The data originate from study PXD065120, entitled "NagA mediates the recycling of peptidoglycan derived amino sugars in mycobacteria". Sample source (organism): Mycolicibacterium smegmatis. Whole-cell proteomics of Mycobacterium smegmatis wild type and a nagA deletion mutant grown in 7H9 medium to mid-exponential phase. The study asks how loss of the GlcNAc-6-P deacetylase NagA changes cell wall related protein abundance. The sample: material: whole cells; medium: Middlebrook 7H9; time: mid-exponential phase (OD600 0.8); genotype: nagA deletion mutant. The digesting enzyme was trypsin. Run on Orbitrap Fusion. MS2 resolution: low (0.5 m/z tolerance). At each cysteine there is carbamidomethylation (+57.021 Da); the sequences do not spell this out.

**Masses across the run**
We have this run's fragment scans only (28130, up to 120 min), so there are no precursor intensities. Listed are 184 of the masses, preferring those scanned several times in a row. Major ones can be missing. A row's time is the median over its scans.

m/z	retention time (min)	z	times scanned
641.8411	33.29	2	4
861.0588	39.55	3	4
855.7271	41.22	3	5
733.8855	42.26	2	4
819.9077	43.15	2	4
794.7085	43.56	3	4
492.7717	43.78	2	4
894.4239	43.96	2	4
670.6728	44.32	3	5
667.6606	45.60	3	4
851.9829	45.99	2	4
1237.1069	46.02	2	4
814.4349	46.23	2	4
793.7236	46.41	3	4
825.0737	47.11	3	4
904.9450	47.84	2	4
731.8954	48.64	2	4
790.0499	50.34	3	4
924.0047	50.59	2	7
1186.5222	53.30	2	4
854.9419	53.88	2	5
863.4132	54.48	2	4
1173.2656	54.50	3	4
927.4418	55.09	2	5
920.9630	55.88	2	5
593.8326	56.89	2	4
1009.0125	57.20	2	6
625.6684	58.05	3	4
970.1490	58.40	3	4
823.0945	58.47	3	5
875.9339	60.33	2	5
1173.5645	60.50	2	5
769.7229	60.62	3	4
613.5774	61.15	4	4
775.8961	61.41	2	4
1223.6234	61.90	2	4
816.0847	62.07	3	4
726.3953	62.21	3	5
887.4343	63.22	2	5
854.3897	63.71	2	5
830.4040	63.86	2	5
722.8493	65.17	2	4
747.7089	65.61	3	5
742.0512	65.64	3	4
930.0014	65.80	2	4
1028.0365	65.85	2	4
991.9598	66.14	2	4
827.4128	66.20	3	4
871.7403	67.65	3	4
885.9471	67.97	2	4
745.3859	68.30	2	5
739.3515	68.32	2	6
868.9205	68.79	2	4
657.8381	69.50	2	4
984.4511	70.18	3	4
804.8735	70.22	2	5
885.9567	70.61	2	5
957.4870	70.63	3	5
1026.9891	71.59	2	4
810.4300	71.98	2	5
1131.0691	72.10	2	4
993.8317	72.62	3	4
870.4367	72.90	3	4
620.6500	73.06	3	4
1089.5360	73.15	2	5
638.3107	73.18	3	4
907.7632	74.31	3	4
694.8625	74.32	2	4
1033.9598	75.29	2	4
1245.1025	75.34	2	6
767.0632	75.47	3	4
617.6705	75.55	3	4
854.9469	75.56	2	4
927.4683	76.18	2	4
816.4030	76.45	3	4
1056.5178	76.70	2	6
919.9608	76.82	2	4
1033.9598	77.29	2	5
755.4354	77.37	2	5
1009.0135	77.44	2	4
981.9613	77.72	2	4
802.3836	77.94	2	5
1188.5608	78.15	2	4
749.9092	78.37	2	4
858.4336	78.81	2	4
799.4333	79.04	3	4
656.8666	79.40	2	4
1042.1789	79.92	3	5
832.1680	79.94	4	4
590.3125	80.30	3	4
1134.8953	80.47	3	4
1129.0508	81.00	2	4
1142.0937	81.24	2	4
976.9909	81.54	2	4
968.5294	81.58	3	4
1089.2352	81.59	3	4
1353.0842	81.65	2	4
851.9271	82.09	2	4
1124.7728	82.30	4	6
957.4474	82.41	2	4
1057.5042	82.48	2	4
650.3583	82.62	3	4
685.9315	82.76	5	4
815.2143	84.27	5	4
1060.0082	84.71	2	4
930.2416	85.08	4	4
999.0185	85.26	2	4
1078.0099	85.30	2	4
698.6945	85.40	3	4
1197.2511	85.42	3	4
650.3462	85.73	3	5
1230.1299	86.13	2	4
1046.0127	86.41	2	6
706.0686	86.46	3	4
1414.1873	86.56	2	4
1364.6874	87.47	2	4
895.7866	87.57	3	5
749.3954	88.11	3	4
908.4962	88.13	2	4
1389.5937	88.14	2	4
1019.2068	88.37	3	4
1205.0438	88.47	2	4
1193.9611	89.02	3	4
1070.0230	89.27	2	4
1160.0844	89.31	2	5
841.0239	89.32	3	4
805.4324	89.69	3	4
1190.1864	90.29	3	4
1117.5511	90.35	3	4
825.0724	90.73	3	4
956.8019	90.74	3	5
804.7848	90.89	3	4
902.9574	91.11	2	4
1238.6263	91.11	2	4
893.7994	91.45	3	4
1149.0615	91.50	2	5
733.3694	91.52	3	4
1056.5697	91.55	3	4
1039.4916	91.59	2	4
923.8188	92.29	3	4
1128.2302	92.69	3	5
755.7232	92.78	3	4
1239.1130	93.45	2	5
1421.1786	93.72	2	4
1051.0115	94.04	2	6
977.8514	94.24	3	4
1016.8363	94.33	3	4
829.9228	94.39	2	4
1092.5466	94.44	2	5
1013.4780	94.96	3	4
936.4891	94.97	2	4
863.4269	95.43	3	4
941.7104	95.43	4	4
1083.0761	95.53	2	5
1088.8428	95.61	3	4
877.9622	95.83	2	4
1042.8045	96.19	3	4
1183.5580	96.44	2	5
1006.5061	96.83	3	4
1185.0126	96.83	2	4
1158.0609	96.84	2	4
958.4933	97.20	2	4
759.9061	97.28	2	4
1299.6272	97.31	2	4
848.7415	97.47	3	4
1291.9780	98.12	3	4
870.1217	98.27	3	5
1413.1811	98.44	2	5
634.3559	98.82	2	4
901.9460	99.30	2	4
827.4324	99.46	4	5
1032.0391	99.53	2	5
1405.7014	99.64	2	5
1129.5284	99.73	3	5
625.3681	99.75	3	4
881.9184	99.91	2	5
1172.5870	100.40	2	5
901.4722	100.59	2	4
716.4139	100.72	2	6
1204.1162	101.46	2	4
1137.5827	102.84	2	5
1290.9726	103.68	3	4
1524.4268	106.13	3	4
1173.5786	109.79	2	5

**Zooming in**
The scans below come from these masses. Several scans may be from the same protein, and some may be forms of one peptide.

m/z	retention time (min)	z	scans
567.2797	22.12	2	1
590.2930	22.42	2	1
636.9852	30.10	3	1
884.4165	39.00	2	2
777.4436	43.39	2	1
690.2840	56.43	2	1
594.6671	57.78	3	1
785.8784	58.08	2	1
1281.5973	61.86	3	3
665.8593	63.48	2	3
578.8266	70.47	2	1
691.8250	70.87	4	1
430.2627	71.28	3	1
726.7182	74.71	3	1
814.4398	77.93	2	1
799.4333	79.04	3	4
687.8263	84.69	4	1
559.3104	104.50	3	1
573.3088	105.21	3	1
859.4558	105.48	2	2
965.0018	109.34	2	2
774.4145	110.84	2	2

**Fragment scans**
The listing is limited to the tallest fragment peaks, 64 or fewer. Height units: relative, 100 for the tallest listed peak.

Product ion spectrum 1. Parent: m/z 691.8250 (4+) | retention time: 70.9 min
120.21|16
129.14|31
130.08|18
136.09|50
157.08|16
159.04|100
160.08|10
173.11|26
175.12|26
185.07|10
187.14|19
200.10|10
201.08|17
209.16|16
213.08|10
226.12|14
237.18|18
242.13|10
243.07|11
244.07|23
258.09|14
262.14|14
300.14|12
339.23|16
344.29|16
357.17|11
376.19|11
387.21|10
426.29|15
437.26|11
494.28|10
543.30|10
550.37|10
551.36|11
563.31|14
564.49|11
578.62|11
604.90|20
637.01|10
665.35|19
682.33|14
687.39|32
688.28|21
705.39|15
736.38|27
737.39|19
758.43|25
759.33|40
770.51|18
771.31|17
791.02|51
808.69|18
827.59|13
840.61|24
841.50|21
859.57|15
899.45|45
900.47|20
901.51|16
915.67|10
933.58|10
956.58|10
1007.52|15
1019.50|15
Candidates, best first: {"HVEAIDAYWVTAAEHGM[Oxidation]NASTFTAR": 0.99}
From: citrate synthase (unknown stereospecificity) (MSMEG_5676, A0R421)
Peak assignments: 175.12 -> y1+; 494.28 -> y4+; 682.33 -> y6+; 604.90 -> y11++; 791.02 -> y15++; 933.58 -> y17++; 237.18 -> b2+; 437.26 -> b4+; 550.37 -> b5+; 665.35 -> b6+; 736.38 -> b7+; 899.45 -> b8+; 543.30 -> b9++; 157.08 -> y1-H2O+; 209.16 -> a2+; 840.61 -> y16++ or b23+++; 687.39 -> p-H2O++++; 120.21 -> F immonium; 136.09 -> Y immonium; 159.04 -> W immonium; 900.47 -> b8+ isotope

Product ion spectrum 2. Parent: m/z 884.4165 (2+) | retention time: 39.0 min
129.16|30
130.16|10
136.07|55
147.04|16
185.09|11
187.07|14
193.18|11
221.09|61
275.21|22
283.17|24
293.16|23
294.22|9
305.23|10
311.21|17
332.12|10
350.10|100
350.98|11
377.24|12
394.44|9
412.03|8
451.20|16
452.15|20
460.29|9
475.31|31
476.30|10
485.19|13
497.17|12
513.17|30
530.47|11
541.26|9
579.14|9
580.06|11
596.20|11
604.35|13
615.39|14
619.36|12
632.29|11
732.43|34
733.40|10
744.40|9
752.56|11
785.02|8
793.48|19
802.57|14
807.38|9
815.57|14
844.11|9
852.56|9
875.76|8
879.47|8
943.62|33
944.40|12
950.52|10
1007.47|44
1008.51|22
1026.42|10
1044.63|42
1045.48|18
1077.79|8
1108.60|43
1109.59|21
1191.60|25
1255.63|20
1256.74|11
Candidates, best first: {"YGEYFTGAM[Oxidation]GAESIKK": 0.99}
From: DNA-directed RNA polymerase subunit beta' (rpoC, A0QS66)
Peak assignments: 147.04 -> y1+; 275.21 -> y2+; 475.31 -> y4+; 604.35 -> y5+; 732.43 -> y7+; 879.47 -> y8+; 950.52 -> y9+; 1007.47 -> y10+; 1108.60 -> y11+; 1255.63 -> y12+; 221.09 -> b2+; 350.10 -> b3+; 513.17 -> b4+; 129.16 -> y1-H2O+; 332.12 -> b3-H2O+; 193.18 -> a2+; 485.19 -> a4+; 632.29 -> a5+; 350.98 -> b3+ isotope; 476.30 -> y4+ isotope; 733.40 -> y7+ isotope; 1008.51 -> y10+ isotope; 1109.59 -> y11+ isotope; 1256.74 -> y12+ isotope

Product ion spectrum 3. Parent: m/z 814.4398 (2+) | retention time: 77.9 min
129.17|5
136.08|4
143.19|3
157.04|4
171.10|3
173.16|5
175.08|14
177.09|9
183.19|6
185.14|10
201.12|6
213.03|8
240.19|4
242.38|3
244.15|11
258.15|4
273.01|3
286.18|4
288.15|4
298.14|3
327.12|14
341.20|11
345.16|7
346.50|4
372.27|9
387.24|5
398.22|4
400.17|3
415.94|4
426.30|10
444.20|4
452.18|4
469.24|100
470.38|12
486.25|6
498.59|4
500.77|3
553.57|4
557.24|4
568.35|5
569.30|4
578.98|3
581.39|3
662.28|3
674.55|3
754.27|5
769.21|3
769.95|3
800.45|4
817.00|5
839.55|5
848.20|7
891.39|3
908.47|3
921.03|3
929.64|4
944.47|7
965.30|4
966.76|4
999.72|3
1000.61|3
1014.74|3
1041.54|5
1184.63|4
Candidates, best first: {"SGVTVSMADVLVPPQK": 0.99}
From: DNA-directed RNA polymerase subunit beta' (rpoC, A0QS66)
Peak assignments: 372.27 -> y3+; 469.24 -> y4+; 568.35 -> y5+; 1184.63 -> y11+; 244.15 -> b3+; 345.16 -> b4+; 444.20 -> b5+; 662.28 -> b7+; 129.17 -> y1-H2O+; 258.15 -> y2-NH3+; 452.18 -> y4-NH3+; 327.12 -> b4-H2O+; 426.30 -> b5-H2O+; 470.38 -> y4+ isotope

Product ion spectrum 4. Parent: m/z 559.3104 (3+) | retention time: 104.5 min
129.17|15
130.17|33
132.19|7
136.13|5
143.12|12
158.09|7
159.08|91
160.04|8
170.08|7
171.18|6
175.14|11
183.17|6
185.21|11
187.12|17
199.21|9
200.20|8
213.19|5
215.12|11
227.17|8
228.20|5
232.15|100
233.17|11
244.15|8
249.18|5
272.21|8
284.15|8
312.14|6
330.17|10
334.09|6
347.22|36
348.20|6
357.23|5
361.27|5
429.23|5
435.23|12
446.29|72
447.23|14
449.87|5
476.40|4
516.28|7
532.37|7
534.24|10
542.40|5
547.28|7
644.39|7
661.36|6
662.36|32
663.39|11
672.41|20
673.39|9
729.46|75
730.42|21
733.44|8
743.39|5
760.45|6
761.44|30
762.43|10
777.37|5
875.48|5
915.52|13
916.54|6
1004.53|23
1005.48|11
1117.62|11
Candidates, best first: {"KVTFADVWGLLVDGR": 0.99}
From: citrate synthase (unknown stereospecificity) (MSMEG_5676, A0R421)
Peak assignments: 175.14 -> y1+; 232.15 -> y2+; 347.22 -> y3+; 446.29 -> y4+; 672.41 -> y6+; 729.46 -> y7+; 915.52 -> y8+; 228.20 -> b2+; 476.40 -> b4+; 547.28 -> b5+; 662.36 -> b6+; 761.44 -> b7+; 1004.53 -> b9+; 1117.62 -> b10+; 158.09 -> y1-NH3+; 215.12 -> y2-NH3+; 330.17 -> y3-NH3+; 429.23 -> y4-NH3+; 542.40 -> y5-NH3+; 312.14 -> b3-NH3+; 644.39 -> b6-H2O+; 743.39 -> b7-H2O+; 159.08 -> W immonium; 447.23 -> y4+ isotope; 663.39 -> b6+ isotope; 673.39 -> y6+ isotope; 730.42 -> y7+ isotope; 762.43 -> b7+ isotope; 916.54 -> y8+ isotope; 1005.48 -> b9+ isotope

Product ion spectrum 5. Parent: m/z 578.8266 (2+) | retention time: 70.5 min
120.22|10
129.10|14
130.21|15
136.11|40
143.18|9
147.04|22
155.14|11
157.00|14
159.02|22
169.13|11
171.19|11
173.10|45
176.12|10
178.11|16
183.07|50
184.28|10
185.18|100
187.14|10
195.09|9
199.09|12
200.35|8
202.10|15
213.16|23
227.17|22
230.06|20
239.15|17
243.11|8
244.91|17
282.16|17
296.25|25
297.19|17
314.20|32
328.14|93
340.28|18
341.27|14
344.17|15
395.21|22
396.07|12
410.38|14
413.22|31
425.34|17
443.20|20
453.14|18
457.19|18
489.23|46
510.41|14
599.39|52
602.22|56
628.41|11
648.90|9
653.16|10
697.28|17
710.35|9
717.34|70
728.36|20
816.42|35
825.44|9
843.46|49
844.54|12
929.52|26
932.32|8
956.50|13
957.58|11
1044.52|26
Candidates, best first: {"LSLDEPELLK": 0.99}
From: Cell division control protein Cdc48 (MSMEG_0858, A0QQS4)
Peak assignments: 147.04 -> y1+; 599.39 -> y5+; 728.36 -> y6+; 843.46 -> y7+; 956.50 -> y8+; 314.20 -> b3+; 129.10 -> y1-H2O+; 243.11 -> y2-NH3+; 825.44 -> y7-H2O+; 183.07 -> b2-H2O+; 296.25 -> b3-H2O+; 173.10 -> a2+; 844.54 -> y7+ isotope

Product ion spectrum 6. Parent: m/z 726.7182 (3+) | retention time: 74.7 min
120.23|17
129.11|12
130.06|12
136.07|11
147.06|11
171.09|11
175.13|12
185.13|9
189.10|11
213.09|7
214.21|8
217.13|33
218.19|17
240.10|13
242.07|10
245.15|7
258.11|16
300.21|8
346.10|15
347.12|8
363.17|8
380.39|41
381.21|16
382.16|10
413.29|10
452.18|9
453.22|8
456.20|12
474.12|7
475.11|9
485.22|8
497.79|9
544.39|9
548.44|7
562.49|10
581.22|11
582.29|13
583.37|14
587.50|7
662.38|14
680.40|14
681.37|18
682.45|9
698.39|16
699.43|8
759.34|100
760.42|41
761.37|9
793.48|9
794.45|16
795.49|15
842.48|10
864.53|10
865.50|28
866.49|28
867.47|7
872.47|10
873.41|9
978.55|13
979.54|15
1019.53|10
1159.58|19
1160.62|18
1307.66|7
Candidates, best first: {"RVTIIDSGSTEFLPGSLTER": 0.90}
From: DNA-directed RNA polymerase subunit beta' (rpoC, A0QS66)
Peak assignments: 175.13 -> y1+; 662.38 -> y6+; 759.34 -> y7+; 380.39 -> y7++; 872.47 -> y8+; 1019.53 -> y9+; 583.37 -> b5+; 698.39 -> b6+; 842.48 -> b8+; 1159.58 -> b11+; 680.40 -> b6-H2O+; 681.37 -> b6-NH3+; 129.11 -> a1+; 682.45 -> b6-NH3+ isotope; 699.43 -> b6+ isotope; 760.42 -> y7+ isotope

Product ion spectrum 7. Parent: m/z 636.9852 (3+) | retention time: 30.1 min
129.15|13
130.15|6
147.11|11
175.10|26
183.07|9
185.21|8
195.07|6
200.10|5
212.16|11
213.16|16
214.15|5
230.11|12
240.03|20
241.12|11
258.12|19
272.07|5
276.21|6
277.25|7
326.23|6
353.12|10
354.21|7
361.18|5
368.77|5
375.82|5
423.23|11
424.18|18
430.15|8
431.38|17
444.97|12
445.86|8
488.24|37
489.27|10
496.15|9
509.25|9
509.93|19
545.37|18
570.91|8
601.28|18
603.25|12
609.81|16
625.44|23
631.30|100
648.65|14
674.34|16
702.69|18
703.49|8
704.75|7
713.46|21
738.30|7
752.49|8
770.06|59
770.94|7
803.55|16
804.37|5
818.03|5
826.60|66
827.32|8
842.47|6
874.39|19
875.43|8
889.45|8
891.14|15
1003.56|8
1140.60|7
Candidates, best first: {"QEILERHEAEADAIER": 0.99}
From: DNA-directed RNA polymerase subunit beta' (rpoC, A0QS66)
Peak assignments: 175.10 -> y1+; 488.24 -> y4+; 603.25 -> y5+; 674.34 -> y6+; 874.39 -> y8+; 1003.56 -> y9+; 1140.60 -> y10+; 570.91 -> y10++; 648.65 -> y11++; 713.46 -> y12++; 770.06 -> y13++; 826.60 -> y14++; 891.14 -> y15++; 258.12 -> b2+; 803.55 -> b14++; 240.03 -> b2-H2O+; 353.12 -> b3-H2O+; 889.45 -> b7-NH3+; 509.25 -> b8-H2O++; 230.11 -> a2+; 631.30 -> p-H2O+++; 489.27 -> y4+ isotope; 875.43 -> y8+ isotope

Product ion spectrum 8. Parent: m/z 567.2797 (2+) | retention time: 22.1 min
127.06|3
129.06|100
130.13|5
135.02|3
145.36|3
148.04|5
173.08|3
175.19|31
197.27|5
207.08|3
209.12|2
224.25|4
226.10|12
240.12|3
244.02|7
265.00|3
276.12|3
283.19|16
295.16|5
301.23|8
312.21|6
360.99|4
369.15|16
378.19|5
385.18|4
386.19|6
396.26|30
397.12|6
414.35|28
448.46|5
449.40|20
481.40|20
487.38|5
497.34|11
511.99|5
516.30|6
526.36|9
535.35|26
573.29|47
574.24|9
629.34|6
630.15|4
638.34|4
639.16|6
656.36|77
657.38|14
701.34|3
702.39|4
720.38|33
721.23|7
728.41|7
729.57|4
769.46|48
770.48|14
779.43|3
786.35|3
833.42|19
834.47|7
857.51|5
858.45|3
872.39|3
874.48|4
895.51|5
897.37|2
Candidates, best first: {"GDKLM[Oxidation]GFGHR": 0.99}
From: citrate synthase (unknown stereospecificity) (MSMEG_5676, A0R421)
Peak assignments: 175.19 -> y1+; 312.21 -> y2+; 369.15 -> y3+; 516.30 -> y4+; 573.29 -> y5+; 720.38 -> y6+; 833.42 -> y7+; 481.40 -> y8++; 173.08 -> b2+; 301.23 -> b3+; 414.35 -> b4+; 295.16 -> y2-NH3+; 702.39 -> y6-H2O+; 283.19 -> b3-H2O+; 396.26 -> b4-H2O+; 386.19 -> a4+; 397.12 -> b4-H2O+ isotope; 574.24 -> y5+ isotope; 721.23 -> y6+ isotope; 834.47 -> y7+ isotope

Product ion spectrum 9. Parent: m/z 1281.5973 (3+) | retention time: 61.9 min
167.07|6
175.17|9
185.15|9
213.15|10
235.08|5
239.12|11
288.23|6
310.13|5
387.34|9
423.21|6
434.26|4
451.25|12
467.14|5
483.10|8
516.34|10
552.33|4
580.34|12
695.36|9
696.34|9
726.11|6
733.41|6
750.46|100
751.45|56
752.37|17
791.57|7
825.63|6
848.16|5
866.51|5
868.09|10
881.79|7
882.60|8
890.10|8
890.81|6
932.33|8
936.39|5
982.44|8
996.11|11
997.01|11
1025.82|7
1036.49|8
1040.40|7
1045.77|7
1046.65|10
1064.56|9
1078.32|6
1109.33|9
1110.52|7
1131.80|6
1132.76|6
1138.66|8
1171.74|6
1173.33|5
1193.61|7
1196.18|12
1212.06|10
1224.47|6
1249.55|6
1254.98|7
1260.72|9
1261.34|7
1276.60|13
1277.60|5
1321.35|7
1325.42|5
Candidates, best first: {"VITHEDGTEGVLSDGDHVEVGDQLM[Oxidation]EGAADPHEVLR": 0.99}
From: DNA-directed RNA polymerase subunit beta' (rpoC, A0QS66)
Peak assignments: 175.17 -> y1+; 288.23 -> y2+; 387.34 -> y3+; 516.34 -> y4+; 750.46 -> y6+; 936.39 -> y8+; 1064.56 -> y10+; 1193.61 -> y11+; 1109.33 -> y20++; 213.15 -> b2+; 451.25 -> b4+; 580.34 -> b5+; 695.36 -> b6+; 982.44 -> b9+; 1138.66 -> b11+; 996.11 -> b19++; 733.41 -> y6-NH3+; 1046.65 -> y10-H2O+; 1036.49 -> b20-H2O++; 185.15 -> a2+; 552.33 -> a5+; 751.45 -> y6+ isotope

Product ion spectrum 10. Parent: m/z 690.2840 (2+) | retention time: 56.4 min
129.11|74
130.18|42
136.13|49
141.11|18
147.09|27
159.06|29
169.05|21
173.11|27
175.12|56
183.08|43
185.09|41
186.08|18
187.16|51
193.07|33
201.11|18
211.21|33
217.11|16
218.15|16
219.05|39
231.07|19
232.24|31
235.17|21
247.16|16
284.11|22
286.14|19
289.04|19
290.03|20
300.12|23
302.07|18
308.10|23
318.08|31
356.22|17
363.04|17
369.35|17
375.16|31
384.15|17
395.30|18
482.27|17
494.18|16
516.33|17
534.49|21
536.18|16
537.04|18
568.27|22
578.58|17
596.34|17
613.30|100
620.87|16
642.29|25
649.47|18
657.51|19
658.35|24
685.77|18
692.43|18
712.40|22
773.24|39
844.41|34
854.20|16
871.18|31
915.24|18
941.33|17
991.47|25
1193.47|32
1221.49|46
Candidates, best first: {"ADDSFAMCSTFK": 0.99}
From: Beta-lactamase (MSMEG_2658, A0QVQ7)
Peak assignments: 147.09 -> y1+; 395.30 -> y3+; 482.27 -> y4+; 642.29 -> y5+; 773.24 -> y6+; 844.41 -> y7+; 991.47 -> y8+; 1193.47 -> y10+; 187.16 -> b2+; 302.07 -> b3+; 536.18 -> b5+; 129.11 -> y1-H2O+; 169.05 -> b2-H2O+; 284.11 -> b3-H2O+; 159.06 -> a2+

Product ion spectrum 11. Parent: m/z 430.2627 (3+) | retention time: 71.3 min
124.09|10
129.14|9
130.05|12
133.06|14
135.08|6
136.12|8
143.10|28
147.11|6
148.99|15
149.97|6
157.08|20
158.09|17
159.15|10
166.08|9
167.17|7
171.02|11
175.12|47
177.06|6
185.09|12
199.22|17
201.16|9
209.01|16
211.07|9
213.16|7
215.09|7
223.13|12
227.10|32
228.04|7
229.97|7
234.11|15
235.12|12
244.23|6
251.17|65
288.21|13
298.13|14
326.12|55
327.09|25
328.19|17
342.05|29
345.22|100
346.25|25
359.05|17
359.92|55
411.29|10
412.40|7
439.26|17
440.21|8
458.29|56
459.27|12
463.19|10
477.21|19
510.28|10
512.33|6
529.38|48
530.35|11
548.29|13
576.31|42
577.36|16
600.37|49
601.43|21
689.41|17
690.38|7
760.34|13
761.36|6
Candidates, best first: {"LHPEVLAALGIR": 0.99}
From: Cell division control protein Cdc48 (MSMEG_0858, A0QQS4)
Peak assignments: 175.12 -> y1+; 288.21 -> y2+; 345.22 -> y3+; 458.29 -> y4+; 529.38 -> y5+; 600.37 -> y6+; 251.17 -> b2+; 477.21 -> b4+; 576.31 -> b5+; 689.41 -> b6+; 760.34 -> b7+; 157.08 -> y1-H2O+; 512.33 -> y5-NH3+; 223.13 -> a2+; 548.29 -> a5+; 530.35 -> y5+ isotope; 577.36 -> b5+ isotope; 601.43 -> y6+ isotope; 690.38 -> b6+ isotope; 761.36 -> b7+ isotope

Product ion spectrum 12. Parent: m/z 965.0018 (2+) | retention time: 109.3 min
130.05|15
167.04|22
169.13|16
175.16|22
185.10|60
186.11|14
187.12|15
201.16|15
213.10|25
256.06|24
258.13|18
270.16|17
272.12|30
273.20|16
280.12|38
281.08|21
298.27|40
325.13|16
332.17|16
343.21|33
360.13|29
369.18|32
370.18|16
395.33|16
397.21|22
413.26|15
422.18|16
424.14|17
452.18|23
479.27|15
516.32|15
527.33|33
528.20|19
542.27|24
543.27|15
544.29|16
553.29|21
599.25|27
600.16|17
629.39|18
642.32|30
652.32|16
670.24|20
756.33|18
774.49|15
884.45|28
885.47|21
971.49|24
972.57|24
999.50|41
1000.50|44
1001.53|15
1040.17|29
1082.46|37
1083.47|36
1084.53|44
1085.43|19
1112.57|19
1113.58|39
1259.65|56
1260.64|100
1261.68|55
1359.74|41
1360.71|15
Candidates, best first: {"DSAPSLVFLDEIDALAPR": 0.99}
From: Cell division control protein Cdc48 (MSMEG_0858, A0QQS4)
Peak assignments: 175.16 -> y1+; 272.12 -> y2+; 343.21 -> y3+; 527.33 -> y5+; 642.32 -> y6+; 884.45 -> y8+; 999.50 -> y9+; 1112.57 -> y10+; 1259.65 -> y11+; 670.24 -> b7+; 325.13 -> y3-H2O+; 185.10 -> b2-H2O+; 256.06 -> b3-H2O+; 553.29 -> b6-H2O+; 652.32 -> b7-H2O+

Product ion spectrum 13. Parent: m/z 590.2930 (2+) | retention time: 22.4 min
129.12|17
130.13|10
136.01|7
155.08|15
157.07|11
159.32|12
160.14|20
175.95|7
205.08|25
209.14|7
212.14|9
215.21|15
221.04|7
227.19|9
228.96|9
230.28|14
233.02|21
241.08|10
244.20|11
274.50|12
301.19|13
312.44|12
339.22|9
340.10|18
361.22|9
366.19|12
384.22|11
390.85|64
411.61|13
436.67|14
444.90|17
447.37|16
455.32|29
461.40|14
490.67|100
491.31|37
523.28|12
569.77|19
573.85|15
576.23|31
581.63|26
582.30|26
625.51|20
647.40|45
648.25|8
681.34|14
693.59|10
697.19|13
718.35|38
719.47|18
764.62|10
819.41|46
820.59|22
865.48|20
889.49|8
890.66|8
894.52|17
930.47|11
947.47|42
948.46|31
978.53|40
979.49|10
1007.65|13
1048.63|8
Candidates, best first: {"MTGATAASTAAAR": 0.99}
From: Deoxyribose-phosphate aldolase superfamily protein (MSMEG_4662, A0R187)
Peak assignments: 576.23 -> y6+; 647.40 -> y7+; 718.35 -> y8+; 819.41 -> y9+; 947.47 -> y11+; 1048.63 -> y12+; 233.02 -> b2+; 361.22 -> b4+; 157.07 -> y1-H2O+; 930.47 -> y11-NH3+; 205.08 -> a2+; 648.25 -> y7+ isotope; 719.47 -> y8+ isotope; 820.59 -> y9+ isotope; 948.46 -> y11+ isotope

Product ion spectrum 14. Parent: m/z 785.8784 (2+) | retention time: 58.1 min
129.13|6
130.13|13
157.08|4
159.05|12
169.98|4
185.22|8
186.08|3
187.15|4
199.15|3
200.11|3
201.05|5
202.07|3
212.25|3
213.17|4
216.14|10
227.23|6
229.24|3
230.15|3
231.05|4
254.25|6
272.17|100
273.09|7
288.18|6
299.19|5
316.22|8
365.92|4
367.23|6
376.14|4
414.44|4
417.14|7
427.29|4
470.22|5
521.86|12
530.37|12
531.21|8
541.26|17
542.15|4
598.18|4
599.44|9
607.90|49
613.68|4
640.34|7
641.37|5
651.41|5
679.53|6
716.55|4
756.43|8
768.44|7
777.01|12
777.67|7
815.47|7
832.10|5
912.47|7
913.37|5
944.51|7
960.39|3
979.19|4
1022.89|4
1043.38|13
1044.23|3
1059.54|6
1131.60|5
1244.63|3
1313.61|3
Candidates, best first: {"WETELNSAVPGDPR": 0.90}
From: Beta-lactamase (MSMEG_2658, A0QVQ7)
Peak assignments: 272.17 -> y2+; 541.26 -> y5+; 640.34 -> y6+; 912.47 -> y9+; 316.22 -> b2+; 417.14 -> b3+; 157.08 -> y1-H2O+; 254.25 -> y2-H2O+; 427.29 -> y4-NH3+; 756.43 -> b6-NH3+; 288.18 -> a2+; 777.01 -> p-H2O++; 542.15 -> y5+ isotope

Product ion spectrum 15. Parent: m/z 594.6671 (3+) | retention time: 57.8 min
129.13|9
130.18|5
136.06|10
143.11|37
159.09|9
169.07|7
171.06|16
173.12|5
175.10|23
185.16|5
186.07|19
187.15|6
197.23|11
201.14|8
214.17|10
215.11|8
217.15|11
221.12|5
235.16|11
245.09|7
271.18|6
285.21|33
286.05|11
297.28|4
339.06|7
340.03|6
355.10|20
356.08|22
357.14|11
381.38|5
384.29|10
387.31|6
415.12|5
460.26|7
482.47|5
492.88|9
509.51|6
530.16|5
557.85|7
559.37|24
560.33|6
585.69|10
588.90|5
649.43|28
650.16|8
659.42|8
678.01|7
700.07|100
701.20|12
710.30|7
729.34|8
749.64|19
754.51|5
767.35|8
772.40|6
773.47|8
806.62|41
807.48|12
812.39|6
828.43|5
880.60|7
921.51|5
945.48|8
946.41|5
Candidates, best first: {"GINVTLAERGPDGTLIR": 0.99}
From: DNA-directed RNA polymerase subunit beta' (rpoC, A0QS66)
Peak assignments: 175.10 -> y1+; 201.14 -> y3++; 559.37 -> y5+; 828.43 -> y8+; 492.88 -> y9++; 649.43 -> y12++; 700.07 -> y13++; 749.64 -> y14++; 806.62 -> y15++; 171.06 -> b2+; 285.21 -> b3+; 754.51 -> y7-NH3+; 143.11 -> a2+; 384.29 -> b4+ or y3-NH3+; 560.33 -> y5+ isotope

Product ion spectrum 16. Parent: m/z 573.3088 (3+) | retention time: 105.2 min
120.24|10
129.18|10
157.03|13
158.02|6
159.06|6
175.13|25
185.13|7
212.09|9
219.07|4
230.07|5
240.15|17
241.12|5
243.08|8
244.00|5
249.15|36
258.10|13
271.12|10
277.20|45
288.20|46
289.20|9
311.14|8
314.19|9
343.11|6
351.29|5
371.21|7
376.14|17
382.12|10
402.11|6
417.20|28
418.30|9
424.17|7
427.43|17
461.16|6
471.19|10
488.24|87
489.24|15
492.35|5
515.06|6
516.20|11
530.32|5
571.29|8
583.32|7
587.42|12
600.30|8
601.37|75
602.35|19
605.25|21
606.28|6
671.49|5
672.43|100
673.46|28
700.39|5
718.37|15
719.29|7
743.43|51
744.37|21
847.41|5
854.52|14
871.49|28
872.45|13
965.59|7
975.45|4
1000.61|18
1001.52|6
Candidates, best first: {"FEVASALEQAALAELR": 0.99}
From: citrate synthase (unknown stereospecificity) (MSMEG_5676, A0R421)
Peak assignments: 175.13 -> y1+; 288.20 -> y2+; 417.20 -> y3+; 488.24 -> y4+; 601.37 -> y5+; 672.43 -> y6+; 743.43 -> y7+; 871.49 -> y8+; 1000.61 -> y9+; 277.20 -> b2+; 376.14 -> b3+; 605.25 -> b6+; 718.37 -> b7+; 847.41 -> b8+; 424.17 -> b8++; 975.45 -> b9+; 157.03 -> y1-H2O+; 271.12 -> y2-NH3+; 471.19 -> y4-NH3+; 583.32 -> y5-H2O+; 427.43 -> y8-H2O++; 516.20 -> b5-H2O+; 700.39 -> b7-H2O+; 249.15 -> a2+; 418.30 -> y3+ isotope; 489.24 -> y4+ isotope; 602.35 -> y5+ isotope; 606.28 -> b6+ isotope; 673.46 -> y6+ isotope; 719.29 -> b7+ isotope; 744.37 -> y7+ isotope; 872.45 -> y8+ isotope; 1001.52 -> y9+ isotope

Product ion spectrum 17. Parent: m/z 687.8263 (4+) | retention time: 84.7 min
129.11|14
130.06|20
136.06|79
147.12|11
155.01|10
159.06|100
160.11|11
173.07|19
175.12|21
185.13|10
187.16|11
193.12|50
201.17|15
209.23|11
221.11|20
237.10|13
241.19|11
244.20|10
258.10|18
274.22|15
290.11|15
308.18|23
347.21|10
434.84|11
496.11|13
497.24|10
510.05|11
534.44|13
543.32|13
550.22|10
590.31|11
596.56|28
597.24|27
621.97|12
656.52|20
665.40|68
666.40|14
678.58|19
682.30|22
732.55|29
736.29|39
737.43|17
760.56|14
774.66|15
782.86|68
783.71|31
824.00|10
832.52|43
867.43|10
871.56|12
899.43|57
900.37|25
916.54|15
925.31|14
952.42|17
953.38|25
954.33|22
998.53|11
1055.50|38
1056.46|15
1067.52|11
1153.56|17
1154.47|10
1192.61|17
Relative to scan 1, the neutral mass is about 15.99 Da lighter. Recurring here: that scan's b2+, b5+, b6+, b7+, b8+, b9++, y1+ and y6+. Moved by the same mass, divided by the ion's charge: that scan's y15++ to 782.86, y17++ to 925.31.
Candidates, best first: {"HVEAIDAYWVTAAEHGMNASTFTAR": 0.98}
From: citrate synthase (unknown stereospecificity) (MSMEG_5676, A0R421)
Peak assignments: 175.12 -> y1+; 347.21 -> y3+; 682.30 -> y6+; 867.43 -> y8+; 1055.50 -> y10+; 732.55 -> y14++; 782.86 -> y15++; 832.52 -> y16++; 925.31 -> y17++; 237.10 -> b2+; 550.22 -> b5+; 665.40 -> b6+; 736.29 -> b7+; 899.43 -> b8+; 543.32 -> b9++; 916.54 -> y17-H2O++; 1067.52 -> b9-H2O+; 209.23 -> a2+; 998.53 -> y9+ or b18++; 136.06 -> Y immonium; 159.06 -> W immonium; 666.40 -> b6+ isotope; 737.43 -> b7+ isotope; 900.37 -> b8+ isotope; 1056.46 -> y10+ isotope

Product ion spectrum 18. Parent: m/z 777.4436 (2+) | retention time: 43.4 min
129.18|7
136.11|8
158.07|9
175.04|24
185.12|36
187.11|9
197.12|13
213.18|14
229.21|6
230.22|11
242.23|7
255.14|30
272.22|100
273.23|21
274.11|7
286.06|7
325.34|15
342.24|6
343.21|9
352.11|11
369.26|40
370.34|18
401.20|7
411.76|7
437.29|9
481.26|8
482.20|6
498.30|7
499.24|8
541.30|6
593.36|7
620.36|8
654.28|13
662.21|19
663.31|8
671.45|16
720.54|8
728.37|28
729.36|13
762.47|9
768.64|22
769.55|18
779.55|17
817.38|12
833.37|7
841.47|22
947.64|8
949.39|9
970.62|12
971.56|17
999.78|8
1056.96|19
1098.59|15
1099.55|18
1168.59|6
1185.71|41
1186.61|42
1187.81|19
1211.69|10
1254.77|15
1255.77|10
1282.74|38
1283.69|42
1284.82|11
Candidates, best first: {"LVRPSAIYVGPEPR": 0.99}
From: citrate synthase (unknown stereospecificity) (MSMEG_5676, A0R421)
Peak assignments: 175.04 -> y1+; 272.22 -> y2+; 401.20 -> y3+; 498.30 -> y4+; 654.28 -> y6+; 817.38 -> y7+; 1185.71 -> y11+; 593.36 -> y11++; 671.45 -> y12++; 213.18 -> b2+; 369.26 -> b3+; 999.78 -> b9+; 1282.74 -> b12+; 158.07 -> y1-NH3+; 255.14 -> y2-NH3+; 481.26 -> y4-NH3+; 1168.59 -> y11-NH3+; 720.54 -> b7-NH3+; 185.12 -> a2+; 1254.77 -> a12+; 768.64 -> p-H2O++; 136.11 -> Y immonium

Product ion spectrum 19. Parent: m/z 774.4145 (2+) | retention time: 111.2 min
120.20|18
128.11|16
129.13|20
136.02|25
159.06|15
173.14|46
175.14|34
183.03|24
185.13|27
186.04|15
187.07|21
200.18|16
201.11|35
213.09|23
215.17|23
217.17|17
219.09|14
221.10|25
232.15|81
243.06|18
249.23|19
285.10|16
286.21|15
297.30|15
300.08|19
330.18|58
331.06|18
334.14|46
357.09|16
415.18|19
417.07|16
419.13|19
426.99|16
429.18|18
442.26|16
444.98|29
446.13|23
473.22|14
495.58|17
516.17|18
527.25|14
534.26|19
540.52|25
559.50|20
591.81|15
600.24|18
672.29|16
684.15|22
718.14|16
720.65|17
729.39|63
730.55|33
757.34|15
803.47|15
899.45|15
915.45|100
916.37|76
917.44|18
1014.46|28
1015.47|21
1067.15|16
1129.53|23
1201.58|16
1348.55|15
Relative to scan 4, the neutral mass is about 128.09 Da lighter. The peaks in common include that scan's y1+, y2+, y6+, y7+ and y8+. Shifted by that mass: that scan's b5+ to 419.13 (b4+ here), b6+ to 534.26 (b5+ here).
Candidates, best first: {"VTFADVWGLLVDGR": 0.99}
From: citrate synthase (unknown stereospecificity) (MSMEG_5676, A0R421)
Peak assignments: 175.14 -> y1+; 232.15 -> y2+; 672.29 -> y6+; 729.39 -> y7+; 915.45 -> y8+; 1014.46 -> y9+; 1129.53 -> y10+; 201.11 -> b2+; 419.13 -> b4+; 534.26 -> b5+; 1201.58 -> b11+; 429.18 -> y4-NH3+; 183.03 -> b2-H2O+; 330.18 -> b3-H2O+; 516.17 -> b5-H2O+; 173.14 -> a2+; 120.20 -> F immonium; 159.06 -> W immonium; 730.55 -> y7+ isotope; 1015.47 -> y9+ isotope

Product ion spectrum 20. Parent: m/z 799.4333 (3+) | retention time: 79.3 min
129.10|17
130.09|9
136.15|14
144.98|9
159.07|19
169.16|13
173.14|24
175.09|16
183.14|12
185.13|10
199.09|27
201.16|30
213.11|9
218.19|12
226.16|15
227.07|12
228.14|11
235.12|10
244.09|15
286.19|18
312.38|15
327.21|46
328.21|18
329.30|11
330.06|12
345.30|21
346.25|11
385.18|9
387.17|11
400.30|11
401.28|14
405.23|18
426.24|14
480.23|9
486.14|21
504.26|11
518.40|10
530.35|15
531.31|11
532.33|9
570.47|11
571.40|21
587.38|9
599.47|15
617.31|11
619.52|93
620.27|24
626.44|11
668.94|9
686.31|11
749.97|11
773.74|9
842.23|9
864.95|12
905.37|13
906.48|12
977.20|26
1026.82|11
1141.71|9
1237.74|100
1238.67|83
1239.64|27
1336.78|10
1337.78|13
Compared with scan 3, this peptide measures about 768.41 Da heavier. Recurring here: that scan's b3+ and b4+. Moved by the same mass: scan 3's y4+ to 1237.74 (y10+ here), y5+ to 1336.78 (y11+ here).
Candidates, best first: {"SGVTVSMADVLVPPQKQEILER": 0.99}
From: DNA-directed RNA polymerase subunit beta' (rpoC, A0QS66)
Peak assignments: 175.09 -> y1+; 530.35 -> y4+; 1237.74 -> y10+; 619.52 -> y10++; 1336.78 -> y11+; 668.94 -> y11++; 977.20 -> y17++; 1026.82 -> y18++; 144.98 -> b2+; 244.09 -> b3+; 345.30 -> b4+; 286.19 -> y2-H2O+; 226.16 -> b3-H2O+; 327.21 -> b4-H2O+; 426.24 -> b5-H2O+; 1238.67 -> y10+ isotope

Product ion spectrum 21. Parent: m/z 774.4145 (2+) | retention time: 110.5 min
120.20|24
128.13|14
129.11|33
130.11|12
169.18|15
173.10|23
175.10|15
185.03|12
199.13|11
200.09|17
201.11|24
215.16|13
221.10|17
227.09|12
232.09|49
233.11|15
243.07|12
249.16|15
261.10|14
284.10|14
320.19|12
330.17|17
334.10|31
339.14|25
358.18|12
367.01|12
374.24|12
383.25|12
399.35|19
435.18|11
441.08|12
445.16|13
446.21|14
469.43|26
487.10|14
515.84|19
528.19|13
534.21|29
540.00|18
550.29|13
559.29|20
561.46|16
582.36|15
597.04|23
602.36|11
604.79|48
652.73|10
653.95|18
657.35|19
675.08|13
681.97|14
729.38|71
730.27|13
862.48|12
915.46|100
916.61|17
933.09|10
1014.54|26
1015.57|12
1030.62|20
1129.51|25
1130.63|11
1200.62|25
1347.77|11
The same precursor as scan 19. Recurring here: scan 19's b2+, b5+, y1+, y2+, y7+, y8+, y9+ and y10+.
Candidates, best first: {"VTFADVWGLLVDGR": 0.99}
From: citrate synthase (unknown stereospecificity) (MSMEG_5676, A0R421)
Peak assignments: 175.10 -> y1+; 232.09 -> y2+; 446.21 -> y4+; 559.29 -> y5+; 729.38 -> y7+; 915.46 -> y8+; 1014.54 -> y9+; 1129.51 -> y10+; 1200.62 -> y11+; 1347.77 -> y12+; 201.11 -> b2+; 534.21 -> b5+; 330.17 -> b3-H2O+; 173.10 -> a2+; 320.19 -> a3+; 730.27 -> y7+ isotope; 916.61 -> y8+ isotope; 1015.57 -> y9+ isotope; 1130.63 -> y10+ isotope

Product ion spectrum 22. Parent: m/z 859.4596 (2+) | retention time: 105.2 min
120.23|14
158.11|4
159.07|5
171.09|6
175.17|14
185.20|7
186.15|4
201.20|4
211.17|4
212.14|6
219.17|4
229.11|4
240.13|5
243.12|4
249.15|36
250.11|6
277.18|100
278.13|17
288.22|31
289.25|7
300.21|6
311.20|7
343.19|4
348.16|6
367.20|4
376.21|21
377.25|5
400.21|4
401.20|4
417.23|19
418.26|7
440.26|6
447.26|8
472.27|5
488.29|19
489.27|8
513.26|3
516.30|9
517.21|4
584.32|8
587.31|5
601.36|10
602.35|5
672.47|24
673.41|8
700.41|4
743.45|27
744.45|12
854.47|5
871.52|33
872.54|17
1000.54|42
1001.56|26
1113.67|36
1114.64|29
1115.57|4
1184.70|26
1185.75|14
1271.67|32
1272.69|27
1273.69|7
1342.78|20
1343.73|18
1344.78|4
The same neutral mass as scan 16, at another charge and at about the same time. Recurring here: that scan's y2+, y3+, y4+, y5+, y6+, y7+, y8+ and y9+.
Candidates, best first: {"FEVASALEQAALAELR": 0.99}
From: citrate synthase (unknown stereospecificity) (MSMEG_5676, A0R421)
Peak assignments: 175.17 -> y1+; 288.22 -> y2+; 417.23 -> y3+; 488.29 -> y4+; 601.36 -> y5+; 672.47 -> y6+; 743.45 -> y7+; 871.52 -> y8+; 1000.54 -> y9+; 1113.67 -> y10+; 1184.70 -> y11+; 1271.67 -> y12+; 1342.78 -> y13+; 277.18 -> b2+; 376.21 -> b3+; 447.26 -> b4+; 158.11 -> y1-NH3+; 400.21 -> y3-NH3+; 584.32 -> y5-NH3+; 854.47 -> y8-NH3+; 516.30 -> b5-H2O+; 587.31 -> b6-H2O+; 700.41 -> b7-H2O+; 249.15 -> a2+; 348.16 -> a3+; 377.25 -> b3+ isotope; 418.26 -> y3+ isotope; 489.27 -> y4+ isotope; 673.41 -> y6+ isotope; 744.45 -> y7+ isotope; 872.54 -> y8+ isotope; 1001.56 -> y9+ isotope; 1114.64 -> y10+ isotope; 1185.75 -> y11+ isotope; 1272.69 -> y12+ isotope; 1343.73 -> y13+ isotope

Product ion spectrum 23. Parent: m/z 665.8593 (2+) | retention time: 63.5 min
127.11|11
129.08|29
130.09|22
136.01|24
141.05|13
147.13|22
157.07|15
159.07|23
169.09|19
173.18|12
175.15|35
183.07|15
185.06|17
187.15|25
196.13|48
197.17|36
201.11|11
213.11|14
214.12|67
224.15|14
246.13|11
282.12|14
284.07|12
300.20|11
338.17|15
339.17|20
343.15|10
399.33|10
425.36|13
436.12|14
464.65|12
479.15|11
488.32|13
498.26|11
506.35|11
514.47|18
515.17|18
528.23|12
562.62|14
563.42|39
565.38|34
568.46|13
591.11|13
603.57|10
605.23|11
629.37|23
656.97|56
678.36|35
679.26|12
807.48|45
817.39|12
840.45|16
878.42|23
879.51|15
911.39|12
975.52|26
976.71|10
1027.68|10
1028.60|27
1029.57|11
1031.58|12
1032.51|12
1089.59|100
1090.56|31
Candidates, best first: {"QIGGPAEITAFAR": 0.99}
From: Beta-lactamase (MSMEG_2658, A0QVQ7)
Peak assignments: 175.15 -> y1+; 246.13 -> y2+; 565.38 -> y5+; 678.36 -> y6+; 807.48 -> y7+; 878.42 -> y8+; 975.52 -> y9+; 488.32 -> y9++; 1032.51 -> y10+; 1089.59 -> y11+; 157.07 -> y1-H2O+; 224.15 -> b2-H2O+; 282.12 -> b3-NH3+; 338.17 -> b4-H2O+; 339.17 -> b4-NH3+; 506.35 -> b6-H2O+; 214.12 -> a2+; 425.36 -> a5+; 656.97 -> p-H2O++; 679.26 -> y6+ isotope; 879.51 -> y8+ isotope; 976.71 -> y9+ isotope; 1090.56 -> y11+ isotope

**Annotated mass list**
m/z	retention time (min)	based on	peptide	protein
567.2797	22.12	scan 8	GDKLM[Oxidation]GFGHR	citrate synthase (unknown stereospecificity) (A0R421)
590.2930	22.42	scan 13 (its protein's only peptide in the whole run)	MTGATAASTAAAR	Deoxyribose-phosphate aldolase superfamily protein (A0R187) (rests on one peptide)
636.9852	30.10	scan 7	QEILERHEAEADAIER	rpoC
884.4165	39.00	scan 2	YGEYFTGAM[Oxidation]GAESIKK	rpoC
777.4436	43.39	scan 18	LVRPSAIYVGPEPR	citrate synthase (unknown stereospecificity) (A0R421)
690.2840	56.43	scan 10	ADDSFAMCSTFK	Beta-lactamase (A0QVQ7)
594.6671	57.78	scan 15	GINVTLAERGPDGTLIR	rpoC
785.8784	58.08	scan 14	WETELNSAVPGDPR	Beta-lactamase (A0QVQ7)
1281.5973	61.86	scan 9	VITHEDGTEGVLSDGDHVEVGDQLM[Oxidation]EGAADPHEVLR	rpoC
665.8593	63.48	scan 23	QIGGPAEITAFAR	Beta-lactamase (A0QVQ7)
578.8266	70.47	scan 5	LSLDEPELLK	Cell division control protein Cdc48 (A0QQS4)
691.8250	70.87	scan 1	HVEAIDAYWVTAAEHGM[Oxidation]NASTFTAR	citrate synthase (unknown stereospecificity) (A0R421)
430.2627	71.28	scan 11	LHPEVLAALGIR	Cell division control protein Cdc48 (A0QQS4)
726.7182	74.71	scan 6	RVTIIDSGSTEFLPGSLTER	rpoC
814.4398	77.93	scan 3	SGVTVSMADVLVPPQK	rpoC
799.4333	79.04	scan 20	SGVTVSMADVLVPPQKQEILER	rpoC
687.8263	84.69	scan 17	HVEAIDAYWVTAAEHGMNASTFTAR	citrate synthase (unknown stereospecificity) (A0R421)
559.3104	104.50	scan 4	KVTFADVWGLLVDGR	citrate synthase (unknown stereospecificity) (A0R421)
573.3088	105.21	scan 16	FEVASALEQAALAELR	citrate synthase (unknown stereospecificity) (A0R421)
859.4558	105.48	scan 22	FEVASALEQAALAELR	citrate synthase (unknown stereospecificity) (A0R421)
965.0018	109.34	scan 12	DSAPSLVFLDEIDALAPR	Cell division control protein Cdc48 (A0QQS4)
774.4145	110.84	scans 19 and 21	VTFADVWGLLVDGR	citrate synthase (unknown stereospecificity) (A0R421)

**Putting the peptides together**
- Scans 1, 4, 8, 16, 17, 18, 19, 21 and 22: 6 peptides of citrate synthase (unknown stereospecificity) (MSMEG_5676, A0R421). These scans cover residues 46-60, 162-186, 242-251, 275-290 and 345-358 of its 377 residues.
- Scans 2, 3, 6, 7, 9, 15 and 20: 7 peptides of DNA-directed RNA polymerase subunit beta' (rpoC, A0QS66). These scans cover residues 248-263, 726-757, 895-911, 1089-1124 and 1165-1184 of its 1317 residues.
- Scans 5, 11 and 12: 3 peptides of Cell division control protein Cdc48 (MSMEG_0858, A0QQS4). These scans cover residues 42-53, 247-256 and 576-593 of its 745 residues.
- Scans 10, 14 and 23: 3 peptides of Beta-lactamase (MSMEG_2658, A0QVQ7). These scans cover residues 64-75, 143-155 and 167-180 of its 293 residues.